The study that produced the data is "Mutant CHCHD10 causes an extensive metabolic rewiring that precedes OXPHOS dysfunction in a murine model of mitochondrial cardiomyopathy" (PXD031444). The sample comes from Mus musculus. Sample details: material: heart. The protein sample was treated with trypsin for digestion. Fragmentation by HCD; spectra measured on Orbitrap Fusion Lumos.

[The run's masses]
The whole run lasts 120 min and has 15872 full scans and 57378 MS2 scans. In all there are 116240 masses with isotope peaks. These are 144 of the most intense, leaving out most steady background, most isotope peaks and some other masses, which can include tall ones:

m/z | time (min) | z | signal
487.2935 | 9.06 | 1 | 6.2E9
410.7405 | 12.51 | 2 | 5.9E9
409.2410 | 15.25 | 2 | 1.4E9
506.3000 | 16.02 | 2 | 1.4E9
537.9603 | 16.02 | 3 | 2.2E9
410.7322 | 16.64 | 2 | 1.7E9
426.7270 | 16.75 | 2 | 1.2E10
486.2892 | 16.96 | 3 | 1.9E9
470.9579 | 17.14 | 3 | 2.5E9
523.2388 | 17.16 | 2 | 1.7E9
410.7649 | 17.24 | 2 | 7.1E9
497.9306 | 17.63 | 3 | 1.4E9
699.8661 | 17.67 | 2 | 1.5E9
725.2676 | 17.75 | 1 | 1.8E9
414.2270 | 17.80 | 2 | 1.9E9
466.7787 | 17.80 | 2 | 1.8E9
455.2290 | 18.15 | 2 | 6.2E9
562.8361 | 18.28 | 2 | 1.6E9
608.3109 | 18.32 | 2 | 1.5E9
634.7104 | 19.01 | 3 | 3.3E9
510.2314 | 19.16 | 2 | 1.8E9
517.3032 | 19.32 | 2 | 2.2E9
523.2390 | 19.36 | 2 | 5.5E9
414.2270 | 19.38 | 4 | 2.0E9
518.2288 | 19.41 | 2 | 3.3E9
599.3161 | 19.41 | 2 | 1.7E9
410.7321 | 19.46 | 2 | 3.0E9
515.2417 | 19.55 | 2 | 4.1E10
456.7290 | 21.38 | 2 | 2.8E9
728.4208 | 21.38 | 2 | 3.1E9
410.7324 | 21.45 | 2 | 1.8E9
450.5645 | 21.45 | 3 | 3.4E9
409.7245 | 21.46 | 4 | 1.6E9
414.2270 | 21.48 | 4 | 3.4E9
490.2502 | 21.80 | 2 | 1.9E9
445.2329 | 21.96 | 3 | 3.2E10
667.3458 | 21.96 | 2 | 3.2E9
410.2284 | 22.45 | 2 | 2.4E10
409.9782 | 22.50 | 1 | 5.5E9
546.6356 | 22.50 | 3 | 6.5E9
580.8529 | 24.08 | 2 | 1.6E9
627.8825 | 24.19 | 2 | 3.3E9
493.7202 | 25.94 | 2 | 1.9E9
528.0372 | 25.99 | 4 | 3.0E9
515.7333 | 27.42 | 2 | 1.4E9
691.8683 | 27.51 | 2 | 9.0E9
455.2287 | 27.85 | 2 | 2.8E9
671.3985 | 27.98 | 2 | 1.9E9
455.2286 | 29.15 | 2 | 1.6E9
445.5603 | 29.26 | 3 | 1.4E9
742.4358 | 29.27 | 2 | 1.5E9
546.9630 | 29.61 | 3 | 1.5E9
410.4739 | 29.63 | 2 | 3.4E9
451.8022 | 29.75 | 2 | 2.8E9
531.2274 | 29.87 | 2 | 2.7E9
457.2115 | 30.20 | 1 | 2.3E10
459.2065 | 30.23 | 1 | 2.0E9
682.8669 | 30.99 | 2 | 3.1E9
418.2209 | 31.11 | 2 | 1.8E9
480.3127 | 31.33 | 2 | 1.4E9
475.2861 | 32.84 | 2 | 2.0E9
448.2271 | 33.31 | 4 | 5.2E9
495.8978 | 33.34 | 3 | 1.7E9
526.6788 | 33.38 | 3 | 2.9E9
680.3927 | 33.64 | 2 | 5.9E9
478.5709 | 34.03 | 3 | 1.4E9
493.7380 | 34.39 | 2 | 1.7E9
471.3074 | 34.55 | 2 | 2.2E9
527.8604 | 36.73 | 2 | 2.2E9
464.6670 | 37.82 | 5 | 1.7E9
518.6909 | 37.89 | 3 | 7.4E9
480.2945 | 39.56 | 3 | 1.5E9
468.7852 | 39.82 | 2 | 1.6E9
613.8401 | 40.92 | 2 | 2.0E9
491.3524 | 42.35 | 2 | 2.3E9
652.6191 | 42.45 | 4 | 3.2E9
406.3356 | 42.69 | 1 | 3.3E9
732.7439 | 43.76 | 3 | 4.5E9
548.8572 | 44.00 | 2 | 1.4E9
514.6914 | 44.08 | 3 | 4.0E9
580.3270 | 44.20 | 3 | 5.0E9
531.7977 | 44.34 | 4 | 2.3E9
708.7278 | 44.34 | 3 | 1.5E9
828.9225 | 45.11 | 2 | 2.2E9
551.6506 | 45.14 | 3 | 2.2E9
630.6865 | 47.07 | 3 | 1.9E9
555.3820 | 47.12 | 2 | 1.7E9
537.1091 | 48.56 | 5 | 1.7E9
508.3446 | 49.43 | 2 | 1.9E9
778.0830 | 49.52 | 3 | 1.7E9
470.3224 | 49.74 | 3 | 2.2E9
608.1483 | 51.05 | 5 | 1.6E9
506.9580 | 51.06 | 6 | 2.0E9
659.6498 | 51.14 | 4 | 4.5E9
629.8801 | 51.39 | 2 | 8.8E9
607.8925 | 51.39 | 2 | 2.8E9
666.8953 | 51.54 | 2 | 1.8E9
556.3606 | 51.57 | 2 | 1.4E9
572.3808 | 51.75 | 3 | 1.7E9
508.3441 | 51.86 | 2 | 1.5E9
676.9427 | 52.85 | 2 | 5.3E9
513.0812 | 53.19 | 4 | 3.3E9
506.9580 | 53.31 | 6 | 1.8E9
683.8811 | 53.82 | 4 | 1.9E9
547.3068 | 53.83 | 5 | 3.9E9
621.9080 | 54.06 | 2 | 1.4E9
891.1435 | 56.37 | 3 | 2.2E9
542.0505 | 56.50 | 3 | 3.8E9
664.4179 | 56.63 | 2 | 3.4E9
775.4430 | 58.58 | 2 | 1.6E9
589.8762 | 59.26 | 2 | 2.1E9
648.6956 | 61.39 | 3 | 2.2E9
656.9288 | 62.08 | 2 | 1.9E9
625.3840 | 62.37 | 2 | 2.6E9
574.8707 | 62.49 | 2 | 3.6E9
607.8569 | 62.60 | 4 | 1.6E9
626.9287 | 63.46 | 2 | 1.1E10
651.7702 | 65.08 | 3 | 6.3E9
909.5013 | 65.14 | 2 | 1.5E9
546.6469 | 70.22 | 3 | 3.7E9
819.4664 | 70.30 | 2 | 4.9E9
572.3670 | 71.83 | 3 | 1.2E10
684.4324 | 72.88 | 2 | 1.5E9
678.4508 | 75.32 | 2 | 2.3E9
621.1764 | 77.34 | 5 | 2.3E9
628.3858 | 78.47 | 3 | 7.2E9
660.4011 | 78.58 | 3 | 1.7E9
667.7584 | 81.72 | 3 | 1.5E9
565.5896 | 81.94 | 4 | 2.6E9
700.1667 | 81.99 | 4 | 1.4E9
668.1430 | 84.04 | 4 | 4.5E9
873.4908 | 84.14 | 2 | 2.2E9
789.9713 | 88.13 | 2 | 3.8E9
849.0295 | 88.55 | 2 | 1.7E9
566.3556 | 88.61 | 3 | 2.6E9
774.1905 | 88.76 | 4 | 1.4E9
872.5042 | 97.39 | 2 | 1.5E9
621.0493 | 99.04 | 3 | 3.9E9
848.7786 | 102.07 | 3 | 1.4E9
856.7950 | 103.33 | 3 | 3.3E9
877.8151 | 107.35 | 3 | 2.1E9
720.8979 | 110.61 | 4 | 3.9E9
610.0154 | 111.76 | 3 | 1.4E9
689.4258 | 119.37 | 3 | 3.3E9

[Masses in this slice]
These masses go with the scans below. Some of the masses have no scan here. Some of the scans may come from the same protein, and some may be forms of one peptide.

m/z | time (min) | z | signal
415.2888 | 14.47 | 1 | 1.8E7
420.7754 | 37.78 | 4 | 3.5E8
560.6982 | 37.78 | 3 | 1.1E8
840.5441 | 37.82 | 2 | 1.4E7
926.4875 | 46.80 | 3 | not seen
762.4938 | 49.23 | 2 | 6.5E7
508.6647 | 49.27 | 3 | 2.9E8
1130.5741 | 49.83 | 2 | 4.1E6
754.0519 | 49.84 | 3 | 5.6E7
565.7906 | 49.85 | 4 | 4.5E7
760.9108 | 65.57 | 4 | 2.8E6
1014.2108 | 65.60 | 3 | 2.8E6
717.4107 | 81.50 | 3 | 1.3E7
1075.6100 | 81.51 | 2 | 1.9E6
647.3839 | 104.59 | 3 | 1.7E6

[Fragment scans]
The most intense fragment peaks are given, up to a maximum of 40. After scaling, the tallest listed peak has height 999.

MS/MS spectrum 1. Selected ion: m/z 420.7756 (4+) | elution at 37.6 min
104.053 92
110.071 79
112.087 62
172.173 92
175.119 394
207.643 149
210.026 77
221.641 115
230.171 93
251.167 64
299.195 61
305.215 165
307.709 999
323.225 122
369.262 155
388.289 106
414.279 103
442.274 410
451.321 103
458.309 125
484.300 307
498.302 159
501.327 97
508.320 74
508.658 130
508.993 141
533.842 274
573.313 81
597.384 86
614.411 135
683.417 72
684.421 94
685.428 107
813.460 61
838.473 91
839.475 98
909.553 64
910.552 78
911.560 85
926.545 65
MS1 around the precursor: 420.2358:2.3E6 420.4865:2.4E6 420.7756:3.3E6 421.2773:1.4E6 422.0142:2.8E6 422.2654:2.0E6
Assignment: (tmtpro)-K(tmtpro)LTDIGIRR (99%)
Labelled peaks: immonium R-17 = 112.087 | y1 = 175.119 | y4^2 = 251.167 | y5-17^2 = 299.195 | tag ion = 305.215 | y5^2 = 307.709 | b1^2 = 369.262 | y4-17 = 484.300 | y4 = 501.327 | b4^2 = 533.842 | y5-17 = 597.384 | y5 = 614.411 | y7-17 = 813.460 | y8-17 = 926.545

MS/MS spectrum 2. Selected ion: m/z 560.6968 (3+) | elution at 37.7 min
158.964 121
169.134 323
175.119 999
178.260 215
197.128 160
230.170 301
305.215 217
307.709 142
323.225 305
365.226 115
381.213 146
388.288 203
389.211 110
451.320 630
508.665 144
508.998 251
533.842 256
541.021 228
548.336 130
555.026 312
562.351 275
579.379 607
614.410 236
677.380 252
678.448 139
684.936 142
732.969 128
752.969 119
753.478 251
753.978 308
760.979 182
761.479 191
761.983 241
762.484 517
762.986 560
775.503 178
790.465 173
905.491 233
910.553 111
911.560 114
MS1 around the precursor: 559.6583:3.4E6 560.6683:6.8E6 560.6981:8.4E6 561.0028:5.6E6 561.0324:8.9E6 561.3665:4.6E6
The same neutral mass as scan 1, in a different charge state and at about the same time. The peaks in common include scan 1's b4^2, y1, y5 and y5^2.
Assignment: (tmtpro)-K(tmtpro)LTDIGIRR (90%)
Labelled peaks: y1 = 175.119 | tag ion = 305.215 | y5^2 = 307.709 | y6^2 = 365.226 | b4^2 = 533.842 | precursor-17^3 = 555.026 | y5 = 614.410

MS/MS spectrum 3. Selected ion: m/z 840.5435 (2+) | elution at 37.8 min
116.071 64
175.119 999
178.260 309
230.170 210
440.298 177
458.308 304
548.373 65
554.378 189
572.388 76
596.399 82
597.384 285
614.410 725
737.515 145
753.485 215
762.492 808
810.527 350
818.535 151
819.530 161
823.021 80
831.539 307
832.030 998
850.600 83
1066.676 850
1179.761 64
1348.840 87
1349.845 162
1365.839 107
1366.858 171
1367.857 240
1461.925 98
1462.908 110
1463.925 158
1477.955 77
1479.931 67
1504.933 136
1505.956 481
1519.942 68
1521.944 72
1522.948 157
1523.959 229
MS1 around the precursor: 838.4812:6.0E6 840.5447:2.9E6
Assignment: (tmtpro)-K(tmtpro)LTDIGIRR (99%)
Labelled peaks: y1 = 175.119 | int IGIR = 440.298 | y5-17 = 597.384 | y5 = 614.410 | b1 = 737.515 | b8^2 = 753.485 | precursor-18^2 = 831.539 | precursor-17^2 = 832.030 | b2 = 850.600 | b4 = 1066.676 | b5 = 1179.761 | b8 = 1505.956

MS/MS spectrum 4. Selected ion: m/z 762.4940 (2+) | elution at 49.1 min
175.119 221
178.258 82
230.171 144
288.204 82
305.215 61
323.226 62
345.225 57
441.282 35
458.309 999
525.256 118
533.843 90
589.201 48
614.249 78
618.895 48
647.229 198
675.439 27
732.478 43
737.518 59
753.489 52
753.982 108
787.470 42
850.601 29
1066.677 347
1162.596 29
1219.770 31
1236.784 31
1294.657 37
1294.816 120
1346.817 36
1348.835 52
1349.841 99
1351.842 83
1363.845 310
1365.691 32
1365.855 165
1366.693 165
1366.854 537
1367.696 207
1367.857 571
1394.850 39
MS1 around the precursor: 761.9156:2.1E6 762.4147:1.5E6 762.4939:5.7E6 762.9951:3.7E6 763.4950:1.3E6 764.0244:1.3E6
Relative to scan 2, the neutral mass is about 156.10 Da lighter. Shared peaks include that scan's b4^2 and y1. Shifted by that mass: that scan's y5 to 458.309 (y4 here).
Assignment: (tmtpro)-K(tmtpro)LTDIGIR (99%)
Labelled peaks: y1 = 175.119 | y2 = 288.204 | tag ion = 305.215 | y3 = 345.225 | y4-17 = 441.282 | y4 = 458.309 | b4^2 = 533.843 | b6^2 = 618.895 | b7^2 = 675.439 | b1 = 737.518 | precursor-18^2 = 753.489 | precursor-17^2 = 753.982 | y7 = 787.470 | b2 = 850.601 | b4 = 1066.677 | b6 = 1236.784

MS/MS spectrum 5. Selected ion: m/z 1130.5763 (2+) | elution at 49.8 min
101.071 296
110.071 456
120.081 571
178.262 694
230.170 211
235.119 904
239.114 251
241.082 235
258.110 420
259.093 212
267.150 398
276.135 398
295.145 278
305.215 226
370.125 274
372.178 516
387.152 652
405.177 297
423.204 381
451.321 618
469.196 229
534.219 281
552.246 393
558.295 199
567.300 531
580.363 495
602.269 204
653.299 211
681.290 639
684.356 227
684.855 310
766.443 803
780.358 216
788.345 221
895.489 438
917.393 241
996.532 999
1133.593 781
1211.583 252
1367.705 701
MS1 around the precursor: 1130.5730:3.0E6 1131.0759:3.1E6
Assignment: FFQEEVIPHHTEWEK(tmtpro) (99%)
Labelled peaks: immonium Q = 101.071 | immonium H = 110.071 | immonium F = 120.081 | int PH = 235.119 | int HT = 239.114 | int EE-18 = 241.082 | int QE = 258.110 | int EE = 259.093 | a2 = 267.150 | int FQ = 276.135 | b2 = 295.145 | tag ion = 305.215 | int PHH = 372.178 | int QEE = 387.152 | int FQE = 405.177 | b3 = 423.204 | y1 = 451.321 | int FQEE = 534.219 | b4 = 552.246 | y2 = 580.363 | int PHHTE = 602.269 | a5 = 653.299 | b5 = 681.290 | y8^2 = 684.356 | y8^2 13C = 684.855 | y3 = 766.443 | b6 = 780.358 | int PHHTEW = 788.345 | y4 = 895.489 | y5 = 996.532 | y6 = 1133.593 | y8 = 1367.705

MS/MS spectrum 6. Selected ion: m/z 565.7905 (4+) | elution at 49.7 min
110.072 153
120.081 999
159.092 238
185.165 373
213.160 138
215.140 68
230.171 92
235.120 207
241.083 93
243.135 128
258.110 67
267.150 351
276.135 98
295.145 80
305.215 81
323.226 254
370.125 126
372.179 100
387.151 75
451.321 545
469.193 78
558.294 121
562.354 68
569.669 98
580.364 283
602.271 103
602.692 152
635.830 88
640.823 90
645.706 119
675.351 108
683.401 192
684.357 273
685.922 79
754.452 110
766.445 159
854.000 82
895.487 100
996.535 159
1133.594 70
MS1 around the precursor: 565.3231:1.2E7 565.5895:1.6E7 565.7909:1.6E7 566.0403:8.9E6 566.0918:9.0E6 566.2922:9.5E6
Same neutral mass as scan 5, at another charge and at about the same time. Shared peaks include that scan's b2, y1, y2, y3, y4, y5, y6 and y8^2.
Assignment: FFQEEVIPHHTEWEK(tmtpro) (99%)
Labelled peaks: immonium H = 110.072 | immonium F = 120.081 | immonium W = 159.092 | int VI-28 = 185.165 | int VI = 213.160 | int PH = 235.120 | int QE = 258.110 | a2 = 267.150 | int FQ = 276.135 | b2 = 295.145 | tag ion = 305.215 | int PHH = 372.179 | int QEE = 387.151 | y1 = 451.321 | y6-18^2 = 558.294 | y2-18 = 562.354 | y2 = 580.364 | int PHHTE = 602.271 | y7^2 = 635.830 | y8-18^2 = 675.351 | y8^2 = 684.357 | y3 = 766.445 | y4 = 895.487 | y5 = 996.535 | y6 = 1133.594

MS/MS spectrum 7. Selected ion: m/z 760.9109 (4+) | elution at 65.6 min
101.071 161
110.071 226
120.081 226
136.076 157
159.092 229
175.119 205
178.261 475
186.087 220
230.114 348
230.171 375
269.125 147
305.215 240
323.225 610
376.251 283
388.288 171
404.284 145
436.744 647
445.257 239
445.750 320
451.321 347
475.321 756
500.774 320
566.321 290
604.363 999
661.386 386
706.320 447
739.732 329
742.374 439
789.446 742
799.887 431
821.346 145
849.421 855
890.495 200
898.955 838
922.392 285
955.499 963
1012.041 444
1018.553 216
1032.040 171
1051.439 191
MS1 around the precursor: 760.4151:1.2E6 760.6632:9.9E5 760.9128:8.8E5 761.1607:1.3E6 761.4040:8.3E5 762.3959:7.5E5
Assignment: (tmtpro)-AVEGQTQLLVVDK(tmtpro)ETDEELC(cam)R (99%)
Labelled peaks: immonium Q = 101.071 | y1 = 175.119 | int GQ = 186.087 | int QT = 230.114 | tag ion = 305.215 | b1 = 376.251 | b2 = 475.321 | b3 = 604.363 | b4 = 661.386 | y5 = 706.320 | y9^2 = 742.374 | b5 = 789.446 | y10^2 = 799.887 | y6 = 821.346 | y11^2 = 849.421 | b6 = 890.495 | y12^2 = 898.955 | y7 = 922.392 | y13^2 = 955.499 | y14^2 = 1012.041 | b7 = 1018.553 | y8 = 1051.439

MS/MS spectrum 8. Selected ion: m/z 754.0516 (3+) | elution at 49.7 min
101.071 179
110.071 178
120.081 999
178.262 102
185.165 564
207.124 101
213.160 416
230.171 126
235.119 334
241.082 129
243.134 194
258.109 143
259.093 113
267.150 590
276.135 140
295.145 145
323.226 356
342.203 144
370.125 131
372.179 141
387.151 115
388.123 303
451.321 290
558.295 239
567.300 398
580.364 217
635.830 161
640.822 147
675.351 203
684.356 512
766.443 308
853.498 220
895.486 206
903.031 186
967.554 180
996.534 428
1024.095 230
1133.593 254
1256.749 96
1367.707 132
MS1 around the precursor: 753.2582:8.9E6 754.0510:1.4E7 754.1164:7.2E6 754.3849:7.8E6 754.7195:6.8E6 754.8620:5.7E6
Same neutral mass as scan 6, at another charge and at about the same time. Recurring here: scan 6's y1, y2, y3, y4, y5, y6, y7^2 and y8^2.
Assignment: FFQEEVIPHHTEWEK(tmtpro) (99%)
Labelled peaks: immonium Q = 101.071 | immonium H = 110.071 | immonium F = 120.081 | int VI-28 = 185.165 | int PH-28 = 207.124 | int VI = 213.160 | int PH = 235.119 | int EE-18 = 241.082 | int QE = 258.109 | int EE = 259.093 | a2 = 267.150 | int FQ = 276.135 | b2 = 295.145 | int EVI = 342.203 | int PHH = 372.179 | int QEE = 387.151 | y1 = 451.321 | y6-18^2 = 558.295 | y6^2 = 567.300 | y2 = 580.364 | y7^2 = 635.830 | y8-18^2 = 675.351 | y8^2 = 684.356 | y3 = 766.443 | y4 = 895.486 | y5 = 996.534 | y6 = 1133.593 | y8 = 1367.707

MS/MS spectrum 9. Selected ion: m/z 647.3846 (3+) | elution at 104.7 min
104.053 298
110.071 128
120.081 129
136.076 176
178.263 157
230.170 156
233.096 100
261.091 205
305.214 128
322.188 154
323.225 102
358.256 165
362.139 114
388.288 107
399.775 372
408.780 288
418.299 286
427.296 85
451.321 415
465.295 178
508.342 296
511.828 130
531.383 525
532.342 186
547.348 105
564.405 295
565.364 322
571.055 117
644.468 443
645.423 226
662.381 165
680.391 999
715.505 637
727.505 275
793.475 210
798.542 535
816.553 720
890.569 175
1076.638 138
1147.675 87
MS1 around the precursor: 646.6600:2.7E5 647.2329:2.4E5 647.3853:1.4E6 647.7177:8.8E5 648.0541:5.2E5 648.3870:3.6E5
Assignment: (tmtpro)-LLLATMEALN(deam)GGK(tmtpro) (99%)
Labelled peaks: immonium M = 104.053 | int TM = 233.096 | int ME = 261.091 | tag ion = 305.214 | int TME = 362.139 | b1 = 418.299 | y1 = 451.321 | y2 = 508.342 | b2 = 531.383 | y3 = 565.364 | b3 = 644.468 | y4-18 = 662.381 | y4 = 680.391 | b4 = 715.505 | y5 = 793.475 | b5-18 = 798.542 | b5 = 816.553 | b7 = 1076.638 | b8 = 1147.675

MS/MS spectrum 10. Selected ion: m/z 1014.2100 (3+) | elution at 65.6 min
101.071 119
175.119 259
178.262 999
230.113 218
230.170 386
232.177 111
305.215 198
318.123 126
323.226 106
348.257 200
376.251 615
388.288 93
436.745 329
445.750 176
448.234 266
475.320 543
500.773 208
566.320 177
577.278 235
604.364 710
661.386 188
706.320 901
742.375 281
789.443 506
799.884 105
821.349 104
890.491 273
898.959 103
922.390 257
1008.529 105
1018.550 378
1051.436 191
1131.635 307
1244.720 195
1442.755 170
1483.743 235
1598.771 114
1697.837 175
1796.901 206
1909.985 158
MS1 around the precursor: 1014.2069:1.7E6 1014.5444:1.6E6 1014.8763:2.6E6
The same neutral mass as scan 7, in a different charge state and at about the same time. Recurring here: that scan's y1, y5, y6, y7, y8, y9^2, y10^2 and y12^2.
Assignment: (tmtpro)-AVEGQTQLLVVDK(tmtpro)ETDEELC(cam)R (99%)
Labelled peaks: immonium Q = 101.071 | y1 = 175.119 | int QT = 230.113 | tag ion = 305.215 | y2-17 = 318.123 | a1 = 348.257 | b1 = 376.251 | y3 = 448.234 | b2 = 475.320 | y4 = 577.278 | b3 = 604.364 | b4 = 661.386 | y5 = 706.320 | y9^2 = 742.375 | b5 = 789.443 | y10^2 = 799.884 | y6 = 821.349 | b6 = 890.491 | y12^2 = 898.959 | y7 = 922.390 | precursor-17^3 = 1008.529 | b7 = 1018.550 | y8 = 1051.436 | b8 = 1131.635 | b9 = 1244.720 | y9 = 1483.743 | y10 = 1598.771 | y11 = 1697.837 | y12 = 1796.901 | y13 = 1909.985

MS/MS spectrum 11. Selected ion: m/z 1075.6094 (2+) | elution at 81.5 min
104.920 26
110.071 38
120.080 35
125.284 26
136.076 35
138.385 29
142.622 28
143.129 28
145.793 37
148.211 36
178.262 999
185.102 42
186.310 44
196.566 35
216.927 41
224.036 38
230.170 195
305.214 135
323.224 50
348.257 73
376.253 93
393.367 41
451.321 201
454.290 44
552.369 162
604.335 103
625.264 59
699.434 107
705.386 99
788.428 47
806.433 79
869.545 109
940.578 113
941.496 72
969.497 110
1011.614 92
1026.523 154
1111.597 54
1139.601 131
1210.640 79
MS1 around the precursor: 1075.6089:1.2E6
Assignment: (tmtpro)-ANNTTYGLAAGLFTK(tmtpro) (99%)
Labelled peaks: immonium F = 120.080 | immonium Y = 136.076 | tag ion = 305.214 | a1 = 348.257 | b1 = 376.253 | y1 = 451.321 | y2 = 552.369 | b3 = 604.335 | y3 = 699.434 | b4 = 705.386 | b5-18 = 788.428 | b5 = 806.433 | y5 = 869.545 | y6 = 940.578 | a6 = 941.496 | b6 = 969.497 | y7 = 1011.614 | b7 = 1026.523 | b8 = 1139.601 | b9 = 1210.640

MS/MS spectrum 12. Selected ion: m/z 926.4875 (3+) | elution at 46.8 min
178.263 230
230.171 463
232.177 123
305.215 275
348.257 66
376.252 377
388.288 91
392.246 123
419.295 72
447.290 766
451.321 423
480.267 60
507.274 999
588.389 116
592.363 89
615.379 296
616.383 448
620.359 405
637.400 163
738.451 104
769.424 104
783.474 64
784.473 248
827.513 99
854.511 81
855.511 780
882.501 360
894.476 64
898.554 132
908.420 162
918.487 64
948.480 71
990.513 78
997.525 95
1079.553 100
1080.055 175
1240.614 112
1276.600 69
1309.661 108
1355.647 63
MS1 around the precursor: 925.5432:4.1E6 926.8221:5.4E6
Assignment: (tmtpro)-SDLPGSEK(tmtpro)DNEDGSTWK(tmtpro) (99%)
Labelled peaks: tag ion = 305.215 | b1 = 392.246 | y1 = 451.321 | b2 = 507.274 | a3 = 592.363 | b3 = 620.359 | y2 = 637.400 | y3 = 738.451 | b9^2 = 769.424 | y5 = 882.501 | y10^2 = 894.476 | int PGSEK(tmtpro)D = 918.487 | b12^2 = 948.480 | b7 = 990.513 | y6 = 997.525 | y14^2 = 1079.553 | y14^2 13C = 1080.055 | y8 = 1240.614 | y9 = 1355.647

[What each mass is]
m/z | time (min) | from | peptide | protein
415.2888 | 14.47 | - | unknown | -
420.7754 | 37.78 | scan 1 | (tmtpro)-K(tmtpro)LTDIGIRR | a variant or close relative of Acadl
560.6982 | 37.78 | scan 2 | (tmtpro)-K(tmtpro)LTDIGIRR | a variant or close relative of Acadl
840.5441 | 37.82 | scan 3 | (tmtpro)-K(tmtpro)LTDIGIRR | a variant or close relative of Acadl
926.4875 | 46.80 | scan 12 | (tmtpro)-SDLPGSEK(tmtpro)DNEDGSTWK(tmtpro) | Nherf2
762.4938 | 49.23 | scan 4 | (tmtpro)-K(tmtpro)LTDIGIR | a variant or close relative of Acadl
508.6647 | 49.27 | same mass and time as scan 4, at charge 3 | (tmtpro)-K(tmtpro)LTDIGIR | a variant or close relative of Acadl
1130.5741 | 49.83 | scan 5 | FFQEEVIPHHTEWEK(tmtpro) | Acadl
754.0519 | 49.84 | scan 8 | FFQEEVIPHHTEWEK(tmtpro) | Acadl
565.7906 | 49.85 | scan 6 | FFQEEVIPHHTEWEK(tmtpro) | Acadl
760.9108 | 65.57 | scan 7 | (tmtpro)-AVEGQTQLLVVDK(tmtpro)ETDEELC(cam)R | Nherf2
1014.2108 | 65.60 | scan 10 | (tmtpro)-AVEGQTQLLVVDK(tmtpro)ETDEELC(cam)R | Nherf2
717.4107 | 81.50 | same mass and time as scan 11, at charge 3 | (tmtpro)-ANNTTYGLAAGLFTK(tmtpro) | Aldh1a1
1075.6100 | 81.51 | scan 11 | (tmtpro)-ANNTTYGLAAGLFTK(tmtpro) | Aldh1a1
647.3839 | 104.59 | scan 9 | (tmtpro)-LLLATMEALN(deam)GGK(tmtpro) | Aldh1a1

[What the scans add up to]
- Scans 1, 2, 3, 4, 5, 6 and 8: 3 peptides of Long-chain specific acyl-CoA dehydrogenase, mitochondrial (Acadl, P51174) or of its close relatives.
- Scans 7, 10 and 12: 2 peptides of Na(+)/H(+) exchange regulatory cofactor NHE-RF2 (Nherf2, Q9JHL1). These scans cover residues 78-98 and 275-291 of its 337 residues.
- Scans 9 and 11: 2 peptides of Aldehyde dehydrogenase 1A1 (Aldh1a1, P24549). These scans cover residues 101-113 and 421-435 of its 501 residues.